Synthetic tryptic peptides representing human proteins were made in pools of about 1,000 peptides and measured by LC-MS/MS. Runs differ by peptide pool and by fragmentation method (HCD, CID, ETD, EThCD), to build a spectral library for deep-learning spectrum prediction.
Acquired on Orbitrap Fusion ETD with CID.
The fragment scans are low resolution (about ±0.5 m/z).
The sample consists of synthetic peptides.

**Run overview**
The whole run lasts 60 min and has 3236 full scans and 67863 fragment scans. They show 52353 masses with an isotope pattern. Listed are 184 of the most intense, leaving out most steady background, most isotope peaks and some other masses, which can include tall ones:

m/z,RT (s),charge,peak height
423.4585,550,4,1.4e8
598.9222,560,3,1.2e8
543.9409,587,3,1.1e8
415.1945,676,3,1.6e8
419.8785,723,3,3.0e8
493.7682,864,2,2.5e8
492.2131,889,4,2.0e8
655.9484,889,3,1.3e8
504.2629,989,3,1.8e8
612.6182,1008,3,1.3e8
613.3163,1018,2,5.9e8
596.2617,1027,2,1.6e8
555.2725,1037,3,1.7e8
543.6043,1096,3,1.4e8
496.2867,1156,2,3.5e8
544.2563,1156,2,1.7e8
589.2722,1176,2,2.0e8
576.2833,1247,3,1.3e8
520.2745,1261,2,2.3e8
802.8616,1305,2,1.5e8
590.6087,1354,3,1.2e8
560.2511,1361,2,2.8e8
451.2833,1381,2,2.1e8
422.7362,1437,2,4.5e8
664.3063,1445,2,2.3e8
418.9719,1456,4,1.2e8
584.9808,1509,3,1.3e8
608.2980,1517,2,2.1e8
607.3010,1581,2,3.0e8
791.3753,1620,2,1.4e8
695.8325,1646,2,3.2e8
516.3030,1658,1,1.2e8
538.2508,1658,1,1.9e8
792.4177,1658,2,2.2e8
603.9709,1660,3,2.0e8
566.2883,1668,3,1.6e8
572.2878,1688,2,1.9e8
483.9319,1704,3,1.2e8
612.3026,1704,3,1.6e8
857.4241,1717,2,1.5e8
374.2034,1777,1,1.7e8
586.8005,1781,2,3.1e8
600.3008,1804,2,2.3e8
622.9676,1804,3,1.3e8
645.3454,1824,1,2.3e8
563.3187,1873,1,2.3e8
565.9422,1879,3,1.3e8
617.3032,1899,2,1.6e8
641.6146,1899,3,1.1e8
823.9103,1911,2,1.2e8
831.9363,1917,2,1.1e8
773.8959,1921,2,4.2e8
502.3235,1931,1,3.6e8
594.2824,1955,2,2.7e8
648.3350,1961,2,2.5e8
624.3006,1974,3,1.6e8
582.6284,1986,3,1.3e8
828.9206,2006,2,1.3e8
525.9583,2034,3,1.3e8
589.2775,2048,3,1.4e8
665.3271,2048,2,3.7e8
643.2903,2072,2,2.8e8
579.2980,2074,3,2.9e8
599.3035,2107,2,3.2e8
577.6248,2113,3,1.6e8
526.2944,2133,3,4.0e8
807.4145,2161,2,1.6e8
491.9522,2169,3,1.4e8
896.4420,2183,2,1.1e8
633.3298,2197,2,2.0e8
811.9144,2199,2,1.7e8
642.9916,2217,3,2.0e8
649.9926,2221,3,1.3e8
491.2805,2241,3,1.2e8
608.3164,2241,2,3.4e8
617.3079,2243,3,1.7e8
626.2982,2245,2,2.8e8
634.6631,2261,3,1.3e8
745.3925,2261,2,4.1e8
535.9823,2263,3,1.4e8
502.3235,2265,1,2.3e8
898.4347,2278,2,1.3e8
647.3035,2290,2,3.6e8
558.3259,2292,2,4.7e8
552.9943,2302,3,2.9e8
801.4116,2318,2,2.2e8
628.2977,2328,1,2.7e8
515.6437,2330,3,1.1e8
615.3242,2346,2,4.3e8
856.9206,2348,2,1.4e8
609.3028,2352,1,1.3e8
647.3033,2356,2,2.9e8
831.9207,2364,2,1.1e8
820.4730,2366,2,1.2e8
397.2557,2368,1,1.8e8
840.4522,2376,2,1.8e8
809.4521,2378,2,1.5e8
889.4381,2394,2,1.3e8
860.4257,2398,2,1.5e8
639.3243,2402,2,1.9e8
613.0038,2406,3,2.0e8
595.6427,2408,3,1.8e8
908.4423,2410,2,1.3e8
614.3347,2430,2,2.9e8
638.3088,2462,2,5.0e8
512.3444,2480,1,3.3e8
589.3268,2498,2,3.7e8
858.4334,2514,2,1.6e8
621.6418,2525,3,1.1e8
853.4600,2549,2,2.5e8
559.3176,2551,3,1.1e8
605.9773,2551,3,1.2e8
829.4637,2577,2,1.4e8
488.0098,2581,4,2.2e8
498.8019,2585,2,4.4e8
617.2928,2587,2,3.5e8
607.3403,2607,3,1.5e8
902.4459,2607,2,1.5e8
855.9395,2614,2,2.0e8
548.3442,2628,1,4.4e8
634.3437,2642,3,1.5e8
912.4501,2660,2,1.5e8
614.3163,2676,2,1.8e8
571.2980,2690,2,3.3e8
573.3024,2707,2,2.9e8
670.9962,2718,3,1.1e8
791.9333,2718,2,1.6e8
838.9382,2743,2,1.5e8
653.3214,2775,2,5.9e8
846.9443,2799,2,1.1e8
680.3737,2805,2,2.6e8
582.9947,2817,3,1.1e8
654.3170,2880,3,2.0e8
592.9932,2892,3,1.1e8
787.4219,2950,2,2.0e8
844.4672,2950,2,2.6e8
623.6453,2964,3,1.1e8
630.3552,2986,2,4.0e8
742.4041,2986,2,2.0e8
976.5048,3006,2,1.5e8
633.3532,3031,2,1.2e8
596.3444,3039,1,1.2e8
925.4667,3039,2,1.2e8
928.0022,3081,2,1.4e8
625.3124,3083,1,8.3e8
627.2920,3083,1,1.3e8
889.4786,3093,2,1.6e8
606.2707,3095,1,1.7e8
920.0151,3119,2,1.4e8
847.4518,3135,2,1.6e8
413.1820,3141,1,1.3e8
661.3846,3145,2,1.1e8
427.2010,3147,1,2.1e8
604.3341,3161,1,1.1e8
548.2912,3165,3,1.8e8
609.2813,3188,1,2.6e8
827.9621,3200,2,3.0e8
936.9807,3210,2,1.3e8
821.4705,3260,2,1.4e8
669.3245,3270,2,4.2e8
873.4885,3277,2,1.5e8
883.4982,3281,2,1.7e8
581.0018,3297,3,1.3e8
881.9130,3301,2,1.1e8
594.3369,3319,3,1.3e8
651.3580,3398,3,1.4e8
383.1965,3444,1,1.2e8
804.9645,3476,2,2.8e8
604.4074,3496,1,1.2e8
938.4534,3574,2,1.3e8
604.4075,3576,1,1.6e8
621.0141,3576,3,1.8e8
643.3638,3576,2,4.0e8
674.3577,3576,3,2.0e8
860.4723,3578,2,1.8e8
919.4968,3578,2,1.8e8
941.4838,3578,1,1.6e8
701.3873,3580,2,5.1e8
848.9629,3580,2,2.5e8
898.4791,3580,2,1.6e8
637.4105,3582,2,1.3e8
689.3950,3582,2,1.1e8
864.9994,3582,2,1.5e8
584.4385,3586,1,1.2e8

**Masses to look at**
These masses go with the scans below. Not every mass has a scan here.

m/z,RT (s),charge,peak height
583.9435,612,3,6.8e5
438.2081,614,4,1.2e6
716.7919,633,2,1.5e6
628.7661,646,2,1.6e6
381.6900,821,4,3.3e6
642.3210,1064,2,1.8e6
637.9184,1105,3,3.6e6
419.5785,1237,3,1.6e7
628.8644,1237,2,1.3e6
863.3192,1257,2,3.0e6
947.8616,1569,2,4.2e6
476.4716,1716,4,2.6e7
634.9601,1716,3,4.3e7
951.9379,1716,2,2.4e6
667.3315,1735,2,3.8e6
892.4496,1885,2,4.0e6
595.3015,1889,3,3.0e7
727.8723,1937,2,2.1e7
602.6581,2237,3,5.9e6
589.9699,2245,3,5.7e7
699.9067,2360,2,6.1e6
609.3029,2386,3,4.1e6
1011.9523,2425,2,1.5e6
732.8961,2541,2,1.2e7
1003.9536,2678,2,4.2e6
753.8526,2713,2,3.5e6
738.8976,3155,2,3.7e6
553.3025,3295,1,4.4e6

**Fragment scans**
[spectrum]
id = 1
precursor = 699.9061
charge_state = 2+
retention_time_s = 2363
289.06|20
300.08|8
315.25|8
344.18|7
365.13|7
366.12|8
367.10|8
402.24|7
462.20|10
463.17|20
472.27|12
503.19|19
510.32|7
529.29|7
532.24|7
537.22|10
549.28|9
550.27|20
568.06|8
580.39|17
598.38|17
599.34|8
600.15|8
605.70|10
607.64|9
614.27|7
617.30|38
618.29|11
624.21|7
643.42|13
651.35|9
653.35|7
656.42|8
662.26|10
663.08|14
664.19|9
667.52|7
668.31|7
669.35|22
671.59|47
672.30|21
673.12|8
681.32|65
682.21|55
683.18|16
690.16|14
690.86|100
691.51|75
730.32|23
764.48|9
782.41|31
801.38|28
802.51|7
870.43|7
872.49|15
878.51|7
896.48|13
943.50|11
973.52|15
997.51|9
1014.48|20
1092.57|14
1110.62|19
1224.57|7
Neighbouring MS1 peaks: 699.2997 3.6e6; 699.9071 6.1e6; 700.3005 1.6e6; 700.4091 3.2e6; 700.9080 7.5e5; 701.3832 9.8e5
Proposed peptide: ALVAATAALNTLNR
ID confidence: 99%
Fragment annotation:
289.06 y2
402.24 y3
503.19 y4
580.39 b7-H2O
598.38 b7
617.30 y5
618.29 y5 isotope
651.35 b8-H2O
669.35 b8
690.86 parent-H2O^2+
730.32 y6
764.48 b9-H2O
782.41 b9
801.38 y7
802.51 y7 isotope
872.49 y8
878.51 b10-H2O
896.48 b10
973.52 y9
997.51 b11
1092.57 b12-H2O
1110.62 b12
1224.57 b13

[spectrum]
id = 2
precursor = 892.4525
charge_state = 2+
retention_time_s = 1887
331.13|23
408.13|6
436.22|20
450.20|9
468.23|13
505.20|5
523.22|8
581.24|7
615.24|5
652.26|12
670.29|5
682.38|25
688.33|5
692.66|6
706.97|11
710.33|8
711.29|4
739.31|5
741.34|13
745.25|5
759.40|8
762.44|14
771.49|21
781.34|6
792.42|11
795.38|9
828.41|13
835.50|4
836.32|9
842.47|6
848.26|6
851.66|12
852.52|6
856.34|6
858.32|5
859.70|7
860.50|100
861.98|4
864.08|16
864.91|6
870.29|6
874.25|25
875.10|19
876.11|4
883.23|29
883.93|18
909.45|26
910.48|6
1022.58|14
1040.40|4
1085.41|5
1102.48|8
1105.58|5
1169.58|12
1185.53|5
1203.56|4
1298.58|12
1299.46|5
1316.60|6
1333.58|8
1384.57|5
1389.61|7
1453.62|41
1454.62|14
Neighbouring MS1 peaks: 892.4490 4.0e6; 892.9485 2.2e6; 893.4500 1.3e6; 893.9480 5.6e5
Proposed peptide: LEENEM[Oxidation]INLTLHPSK
ID confidence: 99%
Fragment annotation:
331.13 y3
450.20 y4-H2O
468.23 y4
581.24 y5
615.24 b5
682.38 y6
706.97 y12^2+
745.25 b6-NH3
762.44 y13-H2O^2+ or b6
771.49 y13^2+
795.38 y7
836.32 y14^2+
858.32 b7-NH3
883.23 parent-H2O^2+
909.45 y8
910.48 y8 isotope
1022.58 y9
1085.41 b9-NH3
1102.48 b9
1169.58 y10
1185.53 b10-H2O
1203.56 b10
1298.58 y11
1316.60 b11
1453.62 b12
1454.62 b12 isotope

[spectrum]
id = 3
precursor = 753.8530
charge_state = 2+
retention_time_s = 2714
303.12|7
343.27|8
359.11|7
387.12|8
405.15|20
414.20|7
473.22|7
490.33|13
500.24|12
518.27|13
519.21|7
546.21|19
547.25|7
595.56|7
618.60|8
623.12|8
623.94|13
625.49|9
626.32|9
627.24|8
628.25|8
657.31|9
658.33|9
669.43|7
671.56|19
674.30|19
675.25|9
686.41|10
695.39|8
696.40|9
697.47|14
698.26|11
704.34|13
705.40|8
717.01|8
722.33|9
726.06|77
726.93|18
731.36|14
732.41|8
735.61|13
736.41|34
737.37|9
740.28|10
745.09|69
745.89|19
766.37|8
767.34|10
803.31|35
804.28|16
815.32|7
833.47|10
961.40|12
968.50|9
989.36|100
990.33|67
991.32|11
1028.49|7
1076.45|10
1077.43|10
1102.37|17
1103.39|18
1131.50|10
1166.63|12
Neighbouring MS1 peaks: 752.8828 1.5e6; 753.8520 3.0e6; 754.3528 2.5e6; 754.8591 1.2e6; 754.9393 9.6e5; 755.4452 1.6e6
Proposed peptide: IGSFIWEQDQHF
ID confidence: 99%
Fragment annotation:
303.12 y2
387.12 b4-H2O
405.15 b4
414.20 y3-NH3
490.33 a5
500.24 b5-H2O
518.27 b5
546.21 y4
547.25 y4 isotope
625.49 y9^2+
674.30 y5
675.25 y5 isotope
686.41 b6-H2O
697.47 y11^2+
704.34 b6
705.40 b6 isotope
745.09 parent-H2O^2+
803.31 y6
804.28 y6 isotope
815.32 b7-H2O
833.47 b7
961.40 b8
989.36 y7
990.33 y7 isotope
1076.45 b9
1102.37 y8

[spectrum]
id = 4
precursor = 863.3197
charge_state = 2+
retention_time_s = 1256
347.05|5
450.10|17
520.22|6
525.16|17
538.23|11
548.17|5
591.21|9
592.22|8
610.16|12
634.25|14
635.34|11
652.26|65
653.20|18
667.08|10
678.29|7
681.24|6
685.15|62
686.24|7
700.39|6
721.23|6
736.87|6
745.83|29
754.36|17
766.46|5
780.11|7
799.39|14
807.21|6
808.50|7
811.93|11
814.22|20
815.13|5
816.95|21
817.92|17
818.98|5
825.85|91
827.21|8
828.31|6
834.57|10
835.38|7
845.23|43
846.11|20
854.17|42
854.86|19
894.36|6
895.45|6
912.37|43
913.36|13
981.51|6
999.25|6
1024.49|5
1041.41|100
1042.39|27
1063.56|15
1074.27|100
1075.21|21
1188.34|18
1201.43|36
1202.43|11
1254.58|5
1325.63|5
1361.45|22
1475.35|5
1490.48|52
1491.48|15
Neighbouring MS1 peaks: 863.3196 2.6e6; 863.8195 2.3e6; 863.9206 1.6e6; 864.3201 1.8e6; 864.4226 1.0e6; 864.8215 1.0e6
Proposed peptide: IHTGENPYEC[Carbamidomethyl]C[Carbamidomethyl]EC[Carbamidomethyl]G
ID confidence: 99%
Fragment annotation:
347.05 y3-H2O
520.22 b5-H2O
525.16 y4
538.23 b5
634.25 b6-H2O
652.26 b6
653.20 b6 isotope
667.08 y5-H2O
681.24 b11^2+
685.15 y5
686.24 y5 isotope
721.23 a7
745.83 b12^2+
814.22 y6
815.13 y6 isotope
825.85 b13^2+
854.17 parent-H2O^2+
894.36 b8-H2O
912.37 b8
913.36 b8 isotope
1024.49 b9-NH3
1041.41 b9
1042.39 b9 isotope
1074.27 y8
1075.21 y8 isotope
1188.34 y9
1201.43 b10
1202.43 b10 isotope
1361.45 b11
1475.35 y12
1490.48 b12
1491.48 b12 isotope

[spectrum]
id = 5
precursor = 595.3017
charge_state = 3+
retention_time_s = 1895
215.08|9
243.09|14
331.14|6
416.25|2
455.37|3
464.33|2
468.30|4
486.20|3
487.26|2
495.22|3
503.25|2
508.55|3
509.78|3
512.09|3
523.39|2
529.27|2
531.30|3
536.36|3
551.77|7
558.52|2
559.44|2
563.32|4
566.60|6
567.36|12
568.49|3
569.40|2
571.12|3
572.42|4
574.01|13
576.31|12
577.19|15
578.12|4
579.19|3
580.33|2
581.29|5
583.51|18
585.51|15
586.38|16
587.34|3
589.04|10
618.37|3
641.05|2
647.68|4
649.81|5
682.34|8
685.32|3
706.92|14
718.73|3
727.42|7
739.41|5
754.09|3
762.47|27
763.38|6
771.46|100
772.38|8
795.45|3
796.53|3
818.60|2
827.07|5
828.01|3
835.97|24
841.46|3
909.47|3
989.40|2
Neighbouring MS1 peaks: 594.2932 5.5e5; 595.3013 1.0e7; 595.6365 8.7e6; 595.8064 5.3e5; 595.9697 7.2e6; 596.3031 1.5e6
Same neutral mass as scan 2, at another charge and at about the same time. Recurring here: that scan's y4, y5, y6, y7, y8, y12^2+, y13^2+ and y14^2+.
Proposed peptide: LEENEM[Oxidation]INLTLHPSK
ID confidence: 99%
Fragment annotation:
215.08 a2
243.09 b2
331.14 y3
455.37 y8^2+
468.30 y4
486.20 b4
495.22 b8^2+
563.32 y5-H2O
576.31 y10-H2O^2+
581.29 y5
585.51 y10^2+
682.34 y6
706.92 y12^2+
727.42 b12^2+
762.47 y13-H2O^2+
771.46 y13^2+
795.45 y7
835.97 y14^2+
909.47 y8
989.40 b8

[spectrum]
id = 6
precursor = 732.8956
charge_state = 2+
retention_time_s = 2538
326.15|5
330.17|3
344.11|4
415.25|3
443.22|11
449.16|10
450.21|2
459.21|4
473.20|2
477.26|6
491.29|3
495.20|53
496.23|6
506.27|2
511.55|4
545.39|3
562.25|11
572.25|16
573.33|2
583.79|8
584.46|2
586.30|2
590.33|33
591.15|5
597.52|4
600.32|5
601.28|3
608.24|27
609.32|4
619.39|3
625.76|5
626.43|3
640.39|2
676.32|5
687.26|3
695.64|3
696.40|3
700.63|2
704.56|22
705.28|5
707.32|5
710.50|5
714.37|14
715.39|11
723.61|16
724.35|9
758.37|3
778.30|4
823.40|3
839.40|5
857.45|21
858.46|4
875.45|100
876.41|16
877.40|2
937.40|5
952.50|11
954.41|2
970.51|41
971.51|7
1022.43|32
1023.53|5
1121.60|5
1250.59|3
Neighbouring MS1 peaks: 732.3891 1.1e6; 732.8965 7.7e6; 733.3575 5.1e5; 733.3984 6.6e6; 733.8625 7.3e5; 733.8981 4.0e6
Proposed peptide: ITEVFPAVIPQNH
ID confidence: 99%
Fragment annotation:
326.15 b3-H2O
344.11 b3
415.25 a4
443.22 b4
477.26 y4-H2O
495.20 y4
496.23 y4 isotope
562.25 a5
572.25 b5-H2O
573.33 b5-H2O isotope
590.33 b5
591.15 b5 isotope
608.24 y5
609.32 y5 isotope
625.76 y11^2+
676.32 y12^2+
687.26 b6
707.32 y6
723.61 parent-H2O^2+
758.37 b7
778.30 y7
839.40 b8-H2O
857.45 b8
875.45 y8
876.41 y8 isotope
952.50 b9-H2O
970.51 b9
971.51 b9 isotope
1022.43 y9
1023.53 y9 isotope
1121.60 y10
1250.59 y11

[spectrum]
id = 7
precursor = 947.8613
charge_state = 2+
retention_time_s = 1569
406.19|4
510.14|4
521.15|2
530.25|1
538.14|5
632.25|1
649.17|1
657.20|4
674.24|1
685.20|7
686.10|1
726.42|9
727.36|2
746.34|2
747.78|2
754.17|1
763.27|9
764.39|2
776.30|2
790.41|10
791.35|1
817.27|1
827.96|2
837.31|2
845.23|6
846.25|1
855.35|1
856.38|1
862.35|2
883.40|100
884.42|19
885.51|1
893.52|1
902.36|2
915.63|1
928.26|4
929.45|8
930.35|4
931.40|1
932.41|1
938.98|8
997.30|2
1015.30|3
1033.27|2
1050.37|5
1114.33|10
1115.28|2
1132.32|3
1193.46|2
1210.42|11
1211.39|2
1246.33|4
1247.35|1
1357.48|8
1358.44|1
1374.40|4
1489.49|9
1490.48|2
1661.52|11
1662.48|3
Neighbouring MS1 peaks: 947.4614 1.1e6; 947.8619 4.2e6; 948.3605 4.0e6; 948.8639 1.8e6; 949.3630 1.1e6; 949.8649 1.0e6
Proposed peptide: C[Pyro-carbamidomethyl]PC[Carbamidomethyl]HFC[Carbamidomethyl]TSVNQDGDSK
ID confidence: 75%
Fragment annotation:
406.19 y4
510.14 a4
521.15 y5
538.14 b4
657.20 a5
685.20 b5
686.10 b5 isotope
747.78 y13^2+
763.27 y7
764.39 y7 isotope
827.96 y14^2+
845.23 b6
846.25 b6 isotope
862.35 y8
928.26 b7-H2O
938.98 parent-H2O^2+
1015.30 b8-H2O
1033.27 b8
1050.37 y10
1114.33 b9-H2O
1115.28 b9-H2O isotope
1132.32 b9
1210.42 y11
1211.39 y11 isotope
1246.33 b10
1247.35 b10 isotope
1374.40 b11
1489.49 b12
1490.48 b12 isotope
1661.52 b14
1662.48 b14 isotope

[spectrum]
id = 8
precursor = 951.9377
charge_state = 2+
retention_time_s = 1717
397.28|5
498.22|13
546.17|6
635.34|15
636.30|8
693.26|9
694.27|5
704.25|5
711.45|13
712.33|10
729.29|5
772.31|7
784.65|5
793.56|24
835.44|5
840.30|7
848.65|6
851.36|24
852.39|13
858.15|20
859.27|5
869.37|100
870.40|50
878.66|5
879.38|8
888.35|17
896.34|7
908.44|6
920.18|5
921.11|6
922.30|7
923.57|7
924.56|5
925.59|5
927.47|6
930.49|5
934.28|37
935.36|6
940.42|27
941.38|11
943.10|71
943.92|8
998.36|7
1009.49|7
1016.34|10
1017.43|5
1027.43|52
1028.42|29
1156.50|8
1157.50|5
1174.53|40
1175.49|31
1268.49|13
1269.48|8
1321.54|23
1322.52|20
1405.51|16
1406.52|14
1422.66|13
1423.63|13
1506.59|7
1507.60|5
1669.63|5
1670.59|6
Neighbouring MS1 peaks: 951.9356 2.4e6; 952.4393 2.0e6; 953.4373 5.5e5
Proposed peptide: STEYTFFSAPHHTYSK
ID confidence: 99%
Fragment annotation:
397.28 y3
498.22 y4
635.34 y5
636.30 y5 isotope
729.29 b6
772.31 y6
793.56 y13^2+
851.36 y7-H2O
858.15 y14^2+
869.37 y7
870.40 y7 isotope
879.38 b15^2+
908.44 y15^2+
940.42 y8
941.38 y8 isotope
943.10 parent-H2O^2+
1009.49 y9-H2O
1016.34 b9-H2O
1017.43 b9-H2O isotope
1027.43 y9
1028.42 y9 isotope
1156.50 y10-H2O
1174.53 y10
1175.49 y10 isotope
1268.49 b11
1269.48 b11 isotope
1321.54 y11
1322.52 y11 isotope
1405.51 b12
1406.52 b12 isotope
1422.66 y12
1423.63 y12 isotope
1506.59 b13
1507.60 b13 isotope
1669.63 b14
1670.59 b14 isotope

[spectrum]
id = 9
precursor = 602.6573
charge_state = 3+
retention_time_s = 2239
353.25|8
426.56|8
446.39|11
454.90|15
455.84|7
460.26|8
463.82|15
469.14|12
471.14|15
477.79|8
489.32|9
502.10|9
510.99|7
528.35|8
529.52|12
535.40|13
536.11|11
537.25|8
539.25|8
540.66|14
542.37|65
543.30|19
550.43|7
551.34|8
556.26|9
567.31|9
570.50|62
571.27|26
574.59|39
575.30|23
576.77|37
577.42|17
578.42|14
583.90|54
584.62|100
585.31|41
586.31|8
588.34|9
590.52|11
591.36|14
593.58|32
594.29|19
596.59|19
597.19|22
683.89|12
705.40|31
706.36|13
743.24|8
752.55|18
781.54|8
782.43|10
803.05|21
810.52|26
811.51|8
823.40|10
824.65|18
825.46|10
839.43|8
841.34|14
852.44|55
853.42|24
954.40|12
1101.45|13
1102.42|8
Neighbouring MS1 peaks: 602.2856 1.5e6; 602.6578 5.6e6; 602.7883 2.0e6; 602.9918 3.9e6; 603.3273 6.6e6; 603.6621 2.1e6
Proposed peptide: SNTHISNSLFYPLGKK
ID confidence: 99%
Fragment annotation:
353.25 y6^2+
477.79 b9^2+
502.10 y13^3+
542.37 y5
543.30 y5 isotope
551.34 b10^2+
583.90 y10^2+
683.89 y12^2+
705.40 y6
706.36 y6 isotope
752.55 y13^2+
803.05 y14^2+
841.34 b8
852.44 y7
853.42 y7 isotope
954.40 b9
1101.45 b10
1102.42 b10 isotope

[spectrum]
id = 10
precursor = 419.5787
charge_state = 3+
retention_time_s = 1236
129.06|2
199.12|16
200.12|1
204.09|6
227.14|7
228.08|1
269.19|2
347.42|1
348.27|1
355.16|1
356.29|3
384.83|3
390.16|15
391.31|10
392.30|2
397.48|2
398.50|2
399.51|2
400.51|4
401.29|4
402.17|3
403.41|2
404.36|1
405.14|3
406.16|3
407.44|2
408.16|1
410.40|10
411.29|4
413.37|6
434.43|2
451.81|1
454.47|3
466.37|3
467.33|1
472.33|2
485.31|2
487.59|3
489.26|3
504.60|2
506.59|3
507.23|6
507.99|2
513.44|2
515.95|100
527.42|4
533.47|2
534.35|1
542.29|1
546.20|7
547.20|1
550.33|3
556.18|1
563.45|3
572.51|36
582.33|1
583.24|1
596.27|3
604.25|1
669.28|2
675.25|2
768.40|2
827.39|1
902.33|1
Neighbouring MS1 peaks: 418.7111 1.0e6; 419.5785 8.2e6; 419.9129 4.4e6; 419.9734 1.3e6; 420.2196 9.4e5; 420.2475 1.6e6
Proposed peptide: LIKVQEGVGEGK
ID confidence: 99%
Fragment annotation:
129.06 y1-H2O
199.12 a2
204.09 y2
227.14 b2
356.29 b6^2+
384.83 b7^2+
390.16 y4
489.26 y5
515.95 y10^2+
527.42 b10^2+
546.20 y6
547.20 y6 isotope
572.51 y11^2+
675.25 y7
768.40 b7

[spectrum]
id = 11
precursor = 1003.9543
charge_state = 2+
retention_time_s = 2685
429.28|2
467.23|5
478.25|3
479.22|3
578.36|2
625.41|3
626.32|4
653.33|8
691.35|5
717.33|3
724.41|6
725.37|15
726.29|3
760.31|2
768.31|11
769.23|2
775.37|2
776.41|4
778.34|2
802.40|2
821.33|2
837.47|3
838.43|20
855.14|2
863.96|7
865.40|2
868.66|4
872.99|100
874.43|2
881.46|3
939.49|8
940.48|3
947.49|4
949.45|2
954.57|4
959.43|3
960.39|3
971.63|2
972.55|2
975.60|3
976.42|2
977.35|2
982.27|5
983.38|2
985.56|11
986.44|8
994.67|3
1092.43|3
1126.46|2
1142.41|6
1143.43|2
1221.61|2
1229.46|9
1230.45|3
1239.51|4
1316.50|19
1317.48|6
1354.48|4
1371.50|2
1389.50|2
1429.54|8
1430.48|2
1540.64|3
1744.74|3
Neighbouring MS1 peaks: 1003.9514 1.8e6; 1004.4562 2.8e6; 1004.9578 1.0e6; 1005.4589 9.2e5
Proposed peptide: VYPSMISSC[Carbamidomethyl]TIDWYER
ID confidence: 99%
Fragment annotation:
467.23 y3
653.33 y4
691.35 b6
760.31 b7-H2O
768.31 y5
769.23 y5 isotope
778.34 b7
865.40 b8
872.99 y14^2+
881.46 y6
954.57 y15^2+
982.27 y7
983.38 y7 isotope
1126.46 b10
1142.41 y8
1143.43 y8 isotope
1229.46 y9
1230.45 y9 isotope
1239.51 b11
1316.50 y10
1317.48 y10 isotope
1354.48 b12
1429.54 y11
1430.48 y11 isotope
1540.64 b13
1744.74 y14

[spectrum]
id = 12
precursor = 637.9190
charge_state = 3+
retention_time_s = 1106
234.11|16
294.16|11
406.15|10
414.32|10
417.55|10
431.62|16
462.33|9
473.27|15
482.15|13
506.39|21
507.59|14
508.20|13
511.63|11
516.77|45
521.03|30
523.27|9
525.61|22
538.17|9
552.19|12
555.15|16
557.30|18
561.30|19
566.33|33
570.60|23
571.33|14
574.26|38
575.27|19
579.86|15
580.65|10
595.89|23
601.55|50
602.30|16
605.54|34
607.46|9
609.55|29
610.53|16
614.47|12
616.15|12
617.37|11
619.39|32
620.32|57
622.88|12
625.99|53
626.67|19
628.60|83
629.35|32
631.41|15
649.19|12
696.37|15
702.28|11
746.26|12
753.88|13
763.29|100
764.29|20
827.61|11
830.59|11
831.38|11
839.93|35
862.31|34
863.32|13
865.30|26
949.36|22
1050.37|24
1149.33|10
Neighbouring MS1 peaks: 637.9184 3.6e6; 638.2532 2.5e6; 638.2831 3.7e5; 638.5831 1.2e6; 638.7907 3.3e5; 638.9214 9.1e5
Proposed peptide: C[Carbamidomethyl]PC[Carbamidomethyl]HFC[Carbamidomethyl]TSVNQDGDSK
ID confidence: 99%
Fragment annotation:
234.11 y2
406.15 y4
431.62 y8^2+ or b6^2+
482.15 b7^2+
516.77 b8-H2O^2+ or y10-H2O^2+
521.03 y5
525.61 b8^2+ or y10^2+
555.15 b4
566.33 b9-H2O^2+
605.54 y11^2+
649.19 y6
696.37 b11^2+
702.28 b5
746.26 y7-NH3
753.88 b12^2+
763.29 y7
764.29 y7 isotope
839.93 b14^2+
862.31 y8
863.32 y8 isotope
949.36 y9
1050.37 y10 or b8
1149.33 b9

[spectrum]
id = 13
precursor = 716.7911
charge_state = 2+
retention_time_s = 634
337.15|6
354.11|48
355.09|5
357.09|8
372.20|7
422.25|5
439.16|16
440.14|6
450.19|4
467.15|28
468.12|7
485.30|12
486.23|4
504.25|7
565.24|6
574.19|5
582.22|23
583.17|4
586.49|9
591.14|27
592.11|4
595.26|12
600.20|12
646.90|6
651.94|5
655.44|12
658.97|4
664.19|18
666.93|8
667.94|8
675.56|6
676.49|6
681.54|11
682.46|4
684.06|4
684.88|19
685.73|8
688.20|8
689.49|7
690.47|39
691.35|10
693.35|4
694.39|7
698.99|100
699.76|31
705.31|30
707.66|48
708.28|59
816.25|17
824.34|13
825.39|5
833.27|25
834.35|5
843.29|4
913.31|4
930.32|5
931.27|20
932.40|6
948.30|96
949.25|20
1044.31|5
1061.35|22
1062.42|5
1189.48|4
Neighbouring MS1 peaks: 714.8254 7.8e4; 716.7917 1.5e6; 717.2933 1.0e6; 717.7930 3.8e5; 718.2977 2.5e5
Proposed peptide: ENQIDQNSM[Oxidation]HNS
ID confidence: 99%
Fragment annotation:
354.11 b3-H2O
357.09 y3
372.20 b3
467.15 b4-H2O
485.30 b4
504.25 y4
574.19 y5-NH3
582.22 b5-H2O
591.14 y5
592.11 y5 isotope
595.26 y10^2+
600.20 b5
664.19 b11^2+
688.20 y6-NH3
705.31 y6
707.66 parent-H2O^2+
816.25 y7-NH3
824.34 b7-H2O
833.27 y7
834.35 y7 isotope
930.32 y8-H2O
931.27 y8-NH3
932.40 y8-NH3 isotope
948.30 y8
949.25 y8 isotope
1044.31 y9-NH3
1061.35 y9
1062.42 y9 isotope
1189.48 y10

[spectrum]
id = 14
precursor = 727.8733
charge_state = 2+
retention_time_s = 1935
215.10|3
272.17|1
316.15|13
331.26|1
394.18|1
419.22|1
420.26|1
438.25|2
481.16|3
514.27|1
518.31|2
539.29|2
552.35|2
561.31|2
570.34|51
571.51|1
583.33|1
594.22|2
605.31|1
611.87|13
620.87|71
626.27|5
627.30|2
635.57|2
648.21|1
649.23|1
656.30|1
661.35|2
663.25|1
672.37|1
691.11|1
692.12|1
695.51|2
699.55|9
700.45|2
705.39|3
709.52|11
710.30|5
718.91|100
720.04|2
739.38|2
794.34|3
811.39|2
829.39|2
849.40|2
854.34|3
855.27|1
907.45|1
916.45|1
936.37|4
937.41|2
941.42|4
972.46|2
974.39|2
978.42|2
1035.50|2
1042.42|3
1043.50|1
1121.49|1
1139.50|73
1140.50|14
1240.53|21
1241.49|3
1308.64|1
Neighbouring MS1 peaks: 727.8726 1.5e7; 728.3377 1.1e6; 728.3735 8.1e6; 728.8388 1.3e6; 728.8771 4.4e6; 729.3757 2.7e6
Proposed peptide: TLTPTSDISTGSFK
ID confidence: 99%
Fragment annotation:
215.10 b2
316.15 b3
539.29 y5
561.31 y11-H2O^2+
570.34 y11^2+
611.87 y12-H2O^2+
620.87 y12^2+
626.27 y6
627.30 y6 isotope
718.91 parent-H2O^2+
739.38 y7
829.39 b8
854.34 y8
855.27 y8 isotope
916.45 b9
941.42 y9
1042.42 y10
1043.50 y10 isotope
1139.50 y11
1140.50 y11 isotope
1240.53 y12
1241.49 y12 isotope
1308.64 b13

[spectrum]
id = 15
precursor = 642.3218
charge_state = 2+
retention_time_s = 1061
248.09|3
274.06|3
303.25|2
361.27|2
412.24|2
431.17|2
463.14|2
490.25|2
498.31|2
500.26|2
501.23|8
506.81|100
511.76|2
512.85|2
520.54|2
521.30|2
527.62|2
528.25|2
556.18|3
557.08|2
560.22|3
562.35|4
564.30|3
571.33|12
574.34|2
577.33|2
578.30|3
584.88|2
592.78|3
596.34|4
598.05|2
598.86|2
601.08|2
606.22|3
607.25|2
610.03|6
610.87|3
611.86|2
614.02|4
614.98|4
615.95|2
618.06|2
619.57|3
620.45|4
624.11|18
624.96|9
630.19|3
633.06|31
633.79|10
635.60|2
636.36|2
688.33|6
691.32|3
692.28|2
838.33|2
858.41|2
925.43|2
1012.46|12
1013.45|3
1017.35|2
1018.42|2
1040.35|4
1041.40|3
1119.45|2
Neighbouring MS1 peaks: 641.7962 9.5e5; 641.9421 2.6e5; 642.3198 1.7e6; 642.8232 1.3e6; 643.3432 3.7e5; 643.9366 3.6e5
Proposed peptide: AAEPGGLQEQAGR
ID confidence: 99%
Fragment annotation:
431.17 y4
506.81 y10^2+
560.22 y5
571.33 y11^2+
578.30 b7-H2O
596.34 b7
633.06 parent-H2O^2+
688.33 y6
858.41 y8
1012.46 y10
1013.45 y10 isotope

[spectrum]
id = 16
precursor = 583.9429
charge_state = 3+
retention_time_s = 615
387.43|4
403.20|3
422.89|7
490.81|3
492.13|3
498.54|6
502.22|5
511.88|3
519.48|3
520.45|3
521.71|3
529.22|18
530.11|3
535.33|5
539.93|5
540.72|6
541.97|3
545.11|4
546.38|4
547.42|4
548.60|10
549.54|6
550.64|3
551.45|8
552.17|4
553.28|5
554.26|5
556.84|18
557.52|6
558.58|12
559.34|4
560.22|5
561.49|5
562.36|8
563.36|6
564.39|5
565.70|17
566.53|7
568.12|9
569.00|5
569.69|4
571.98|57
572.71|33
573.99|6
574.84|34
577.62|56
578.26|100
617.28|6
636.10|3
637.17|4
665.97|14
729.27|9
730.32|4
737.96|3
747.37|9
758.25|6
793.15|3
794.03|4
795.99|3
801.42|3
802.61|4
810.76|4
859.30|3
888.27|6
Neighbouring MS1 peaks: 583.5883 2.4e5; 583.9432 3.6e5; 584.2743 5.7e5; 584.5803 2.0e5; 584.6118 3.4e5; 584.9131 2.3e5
Proposed peptide: QKYPHHASAIM[Oxidation]GHQE
ID confidence: 99%
Fragment annotation:
548.60 y10^2+
558.58 b10-H2O^2+
578.26 parent-H2O^3+
665.97 y12^2+
729.27 b13-H2O^2+ or b13-NH3^2+
747.37 y13^2+
801.42 y7

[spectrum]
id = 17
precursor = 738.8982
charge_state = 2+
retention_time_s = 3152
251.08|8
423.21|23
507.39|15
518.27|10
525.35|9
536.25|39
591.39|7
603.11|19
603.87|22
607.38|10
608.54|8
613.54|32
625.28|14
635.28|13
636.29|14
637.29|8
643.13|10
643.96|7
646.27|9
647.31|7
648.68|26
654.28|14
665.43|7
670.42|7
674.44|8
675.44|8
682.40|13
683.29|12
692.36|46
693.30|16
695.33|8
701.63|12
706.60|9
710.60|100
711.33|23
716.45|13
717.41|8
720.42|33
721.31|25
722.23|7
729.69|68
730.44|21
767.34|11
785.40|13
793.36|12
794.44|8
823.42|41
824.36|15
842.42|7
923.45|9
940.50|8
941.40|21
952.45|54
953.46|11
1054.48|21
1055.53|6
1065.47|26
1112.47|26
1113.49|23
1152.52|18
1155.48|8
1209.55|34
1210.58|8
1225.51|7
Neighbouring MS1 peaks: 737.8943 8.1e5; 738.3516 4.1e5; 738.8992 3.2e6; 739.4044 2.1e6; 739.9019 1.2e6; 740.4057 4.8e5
Proposed peptide: GPLGSLEMGVLTFR
ID confidence: 99%
Fragment annotation:
423.21 y3
518.27 y4-H2O
525.35 b6
536.25 y4
635.28 y5
636.29 b7-H2O
654.28 b7
674.44 y6-H2O
692.36 y6
693.30 y6 isotope
710.60 y13^2+
729.69 parent-H2O^2+
767.34 b8-H2O
785.40 b8
823.42 y7
842.42 b9
923.45 b10-H2O
941.40 b10
952.45 y8
953.46 y8 isotope
1054.48 b11
1055.53 b11 isotope
1065.47 y9
1152.52 y10
1155.48 b12
1209.55 y11
1210.58 y11 isotope

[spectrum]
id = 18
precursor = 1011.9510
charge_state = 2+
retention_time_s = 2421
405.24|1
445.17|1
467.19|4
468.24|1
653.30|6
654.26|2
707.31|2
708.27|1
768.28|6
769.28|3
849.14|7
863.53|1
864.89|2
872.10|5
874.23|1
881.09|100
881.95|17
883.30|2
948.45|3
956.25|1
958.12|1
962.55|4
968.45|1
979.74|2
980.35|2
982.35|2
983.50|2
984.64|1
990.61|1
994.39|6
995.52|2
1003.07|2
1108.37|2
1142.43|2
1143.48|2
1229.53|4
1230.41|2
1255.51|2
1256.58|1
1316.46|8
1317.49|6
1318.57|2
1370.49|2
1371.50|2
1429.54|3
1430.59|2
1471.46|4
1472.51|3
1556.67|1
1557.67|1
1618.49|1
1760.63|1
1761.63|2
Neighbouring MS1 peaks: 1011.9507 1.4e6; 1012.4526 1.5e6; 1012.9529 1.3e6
Relative to scan 11, this peptide measures about 15.99 Da heavier. The peaks in common include scan 11's y3, y4, y5, y9, y10 and y11. Moved by the same mass, divided by the ion's charge: scan 11's b6 to 707.31, b11 to 1255.51, b13 to 1556.67, y14^2+ to 881.09, y15^2+ to 962.55.
Proposed peptide: VYPSM[Oxidation]ISSC[Carbamidomethyl]TIDWYER
ID confidence: 99%
Fragment annotation:
467.19 y3
468.24 y3 isotope
653.30 y4
654.26 y4 isotope
707.31 b6
708.27 b6 isotope
768.28 y5
769.28 y5 isotope
881.09 y14^2+
962.55 y15^2+
1003.07 parent-H2O^2+
1229.53 y9
1230.41 y9 isotope
1255.51 b11
1256.58 b11 isotope
1316.46 y10
1317.49 y10 isotope
1429.54 y11
1430.59 y11 isotope
1556.67 b13
1557.67 b13 isotope

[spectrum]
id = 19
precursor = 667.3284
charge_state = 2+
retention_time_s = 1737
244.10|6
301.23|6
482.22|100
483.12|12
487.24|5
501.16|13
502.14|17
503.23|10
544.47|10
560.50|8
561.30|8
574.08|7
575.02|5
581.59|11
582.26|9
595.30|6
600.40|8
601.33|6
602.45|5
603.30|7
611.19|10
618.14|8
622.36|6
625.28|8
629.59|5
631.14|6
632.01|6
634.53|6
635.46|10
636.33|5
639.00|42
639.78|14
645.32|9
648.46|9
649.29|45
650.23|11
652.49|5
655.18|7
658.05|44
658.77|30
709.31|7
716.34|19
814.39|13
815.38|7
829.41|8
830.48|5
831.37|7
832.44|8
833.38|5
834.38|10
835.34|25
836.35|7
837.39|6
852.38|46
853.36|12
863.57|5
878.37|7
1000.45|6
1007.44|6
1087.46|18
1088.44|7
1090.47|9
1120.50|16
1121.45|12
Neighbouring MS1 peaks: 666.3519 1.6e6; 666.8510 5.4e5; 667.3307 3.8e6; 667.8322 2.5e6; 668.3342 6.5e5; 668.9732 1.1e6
Proposed peptide: FVSYQNIPTHQ
ID confidence: 99%
Fragment annotation:
482.22 y4
483.12 y4 isotope
544.47 y9^2+
595.30 y5
625.28 b5
658.05 parent-H2O^2+
709.31 y6
834.38 b7-H2O
835.34 b7-NH3
836.35 b7-NH3 isotope
852.38 b7
853.36 b7 isotope
1000.45 y8
1087.46 y9
1088.44 y9 isotope

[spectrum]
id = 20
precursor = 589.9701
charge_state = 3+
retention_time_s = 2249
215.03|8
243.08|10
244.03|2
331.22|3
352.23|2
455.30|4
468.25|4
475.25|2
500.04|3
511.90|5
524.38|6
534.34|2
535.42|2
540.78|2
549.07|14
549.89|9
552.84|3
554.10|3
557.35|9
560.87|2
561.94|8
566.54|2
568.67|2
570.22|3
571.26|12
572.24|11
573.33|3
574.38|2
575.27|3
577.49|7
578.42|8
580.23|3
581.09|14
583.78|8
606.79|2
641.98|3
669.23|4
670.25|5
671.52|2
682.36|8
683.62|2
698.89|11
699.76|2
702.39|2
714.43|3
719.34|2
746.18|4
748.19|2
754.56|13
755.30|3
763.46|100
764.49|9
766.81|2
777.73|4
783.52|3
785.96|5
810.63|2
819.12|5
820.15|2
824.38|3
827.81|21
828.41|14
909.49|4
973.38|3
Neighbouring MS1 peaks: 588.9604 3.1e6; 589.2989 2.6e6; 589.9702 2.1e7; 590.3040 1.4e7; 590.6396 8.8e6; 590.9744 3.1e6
Against scan 5, the neutral mass is about 15.99 Da lighter. Recurring here: scan 5's b2, y3, y5, y6, y8 and y8^2+. Moved by the same mass, divided by the ion's charge: scan 5's b8 to 973.38, b12^2+ to 719.34, y10^2+ to 577.49, y12^2+ to 698.89, y13^2+ to 763.46.
Proposed peptide: LEENEMINLTLHPSK
ID confidence: 99%
Fragment annotation:
243.08 b2
331.22 y3
455.30 y8^2+
511.90 y9^2+
577.49 y10^2+
581.09 y5
682.36 y6
698.89 y12^2+
719.34 b12^2+
746.18 b6
754.56 y13-H2O^2+
763.46 y13^2+
827.81 y14^2+
909.49 y8
973.38 b8

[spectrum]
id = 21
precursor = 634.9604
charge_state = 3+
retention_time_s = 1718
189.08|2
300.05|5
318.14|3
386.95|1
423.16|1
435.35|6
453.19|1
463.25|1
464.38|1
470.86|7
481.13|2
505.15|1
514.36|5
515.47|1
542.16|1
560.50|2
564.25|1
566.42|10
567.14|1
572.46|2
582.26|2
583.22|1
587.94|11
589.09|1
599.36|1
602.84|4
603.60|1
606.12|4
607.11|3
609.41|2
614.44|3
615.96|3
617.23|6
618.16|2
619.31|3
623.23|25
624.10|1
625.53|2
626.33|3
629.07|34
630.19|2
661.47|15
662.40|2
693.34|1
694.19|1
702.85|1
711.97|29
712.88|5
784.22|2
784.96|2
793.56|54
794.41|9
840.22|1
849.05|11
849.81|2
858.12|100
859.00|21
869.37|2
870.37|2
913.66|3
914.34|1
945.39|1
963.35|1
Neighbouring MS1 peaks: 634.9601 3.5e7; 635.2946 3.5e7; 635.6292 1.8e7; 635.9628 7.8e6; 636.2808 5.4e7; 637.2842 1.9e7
Proposed peptide: STEYTFFSAPHHTYSK
ID confidence: 99%
Fragment annotation:
189.08 b2
300.05 b3-H2O
318.14 b3
470.86 y8^2+
514.36 y9^2+
566.42 b10^2+
582.26 b5
583.22 b5 isotope
587.94 y10^2+
606.12 y15^3+
617.23 y5-H2O
618.16 y5-H2O isotope
629.07 parent-H2O^3+
661.47 y11^2+
711.97 y12^2+
793.56 y13^2+
849.05 y14-H2O^2+
858.12 y14^2+

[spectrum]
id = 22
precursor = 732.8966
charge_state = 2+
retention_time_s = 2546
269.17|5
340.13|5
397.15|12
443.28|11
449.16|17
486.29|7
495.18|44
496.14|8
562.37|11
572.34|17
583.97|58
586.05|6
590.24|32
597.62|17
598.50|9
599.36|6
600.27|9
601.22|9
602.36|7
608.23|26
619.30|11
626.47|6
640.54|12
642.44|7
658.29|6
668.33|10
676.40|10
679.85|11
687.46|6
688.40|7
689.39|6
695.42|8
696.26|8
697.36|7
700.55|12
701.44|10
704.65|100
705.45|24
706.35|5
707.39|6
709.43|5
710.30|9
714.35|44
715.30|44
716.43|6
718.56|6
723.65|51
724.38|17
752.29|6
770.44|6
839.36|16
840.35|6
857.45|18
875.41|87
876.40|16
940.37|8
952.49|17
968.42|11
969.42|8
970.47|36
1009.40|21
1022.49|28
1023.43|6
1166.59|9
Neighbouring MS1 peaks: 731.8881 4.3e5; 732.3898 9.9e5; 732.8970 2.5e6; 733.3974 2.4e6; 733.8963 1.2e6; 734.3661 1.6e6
The same precursor as scan 6 and at about the same time. The peaks in common include that scan's b8, b9, y4, y5, y6, y8, y9 and y12^2+.
Proposed peptide: ITEVFPAVIPQNH
ID confidence: 99%
Fragment annotation:
443.28 b4
495.18 y4
496.14 y4 isotope
572.34 b5-H2O
590.24 b5
608.23 y5
676.40 y12^2+
707.39 y6
723.65 parent-H2O^2+
839.36 b8-H2O
840.35 b8-H2O isotope
857.45 b8
875.41 y8
876.40 y8 isotope
952.49 b9-H2O
970.47 b9
1022.49 y9
1023.43 y9 isotope

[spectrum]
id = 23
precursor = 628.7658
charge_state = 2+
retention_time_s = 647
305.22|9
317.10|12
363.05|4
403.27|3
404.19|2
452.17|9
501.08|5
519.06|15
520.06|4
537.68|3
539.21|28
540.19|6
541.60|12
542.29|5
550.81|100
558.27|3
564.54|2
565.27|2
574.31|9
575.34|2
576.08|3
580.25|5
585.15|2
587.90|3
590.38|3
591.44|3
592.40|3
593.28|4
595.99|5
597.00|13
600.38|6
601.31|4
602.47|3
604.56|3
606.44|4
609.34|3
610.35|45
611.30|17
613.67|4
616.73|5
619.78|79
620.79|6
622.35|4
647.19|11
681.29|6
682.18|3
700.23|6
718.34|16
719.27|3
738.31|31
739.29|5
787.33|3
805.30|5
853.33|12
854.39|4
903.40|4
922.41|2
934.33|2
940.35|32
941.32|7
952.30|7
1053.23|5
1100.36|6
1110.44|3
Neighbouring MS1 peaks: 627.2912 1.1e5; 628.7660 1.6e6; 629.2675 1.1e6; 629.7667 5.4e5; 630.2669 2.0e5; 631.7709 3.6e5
Proposed peptide: GVC[Carbamidomethyl]SDGAASM[Oxidation]TGK
ID confidence: 99%
Fragment annotation:
305.22 y3
317.10 b3
452.17 y4
501.08 b5-H2O
519.06 b5
520.06 b5 isotope
539.21 y5
540.19 y5 isotope
541.60 y11-H2O^2+
550.81 y11^2+
576.08 b6
593.28 y6-NH3
610.35 y6
611.30 y6 isotope
619.78 parent-H2O^2+
647.19 b7
681.29 y7
682.18 y7 isotope
700.23 b8-H2O
718.34 b8
719.27 b8 isotope
738.31 y8
739.29 y8 isotope
787.33 b9-H2O
805.30 b9
853.33 y9
854.39 y9 isotope
922.41 y10-H2O
934.33 b10-H2O
940.35 y10
941.32 y10 isotope
952.30 b10
1100.36 y11
1110.44 b12

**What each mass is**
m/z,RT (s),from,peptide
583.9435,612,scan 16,QKYPHHASAIM[Oxidation]GHQE
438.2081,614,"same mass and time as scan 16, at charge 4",QKYPHHASAIM[Oxidation]GHQE
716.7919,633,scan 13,ENQIDQNSM[Oxidation]HNS
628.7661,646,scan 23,GVC[Carbamidomethyl]SDGAASM[Oxidation]TGK
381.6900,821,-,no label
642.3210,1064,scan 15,AAEPGGLQEQAGR
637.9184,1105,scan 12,C[Carbamidomethyl]PC[Carbamidomethyl]HFC[Carbamidomethyl]TSVNQDGDSK
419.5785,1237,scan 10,LIKVQEGVGEGK
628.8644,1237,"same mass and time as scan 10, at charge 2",LIKVQEGVGEGK
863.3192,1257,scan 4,IHTGENPYEC[Carbamidomethyl]C[Carbamidomethyl]EC[Carbamidomethyl]G
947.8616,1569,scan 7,C[Pyro-carbamidomethyl]PC[Carbamidomethyl]HFC[Carbamidomethyl]TSVNQDGDSK (uncertain)
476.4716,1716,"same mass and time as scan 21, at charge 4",STEYTFFSAPHHTYSK
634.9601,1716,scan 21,STEYTFFSAPHHTYSK
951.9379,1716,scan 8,STEYTFFSAPHHTYSK
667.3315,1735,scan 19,FVSYQNIPTHQ
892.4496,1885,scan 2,LEENEM[Oxidation]INLTLHPSK
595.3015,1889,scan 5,LEENEM[Oxidation]INLTLHPSK
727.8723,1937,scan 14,TLTPTSDISTGSFK
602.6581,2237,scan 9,SNTHISNSLFYPLGKK
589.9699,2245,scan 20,LEENEMINLTLHPSK
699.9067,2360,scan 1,ALVAATAALNTLNR
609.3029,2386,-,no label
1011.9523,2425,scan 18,VYPSM[Oxidation]ISSC[Carbamidomethyl]TIDWYER
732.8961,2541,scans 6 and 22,ITEVFPAVIPQNH
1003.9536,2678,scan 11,VYPSMISSC[Carbamidomethyl]TIDWYER
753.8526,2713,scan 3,IGSFIWEQDQHF
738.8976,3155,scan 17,GPLGSLEMGVLTFR
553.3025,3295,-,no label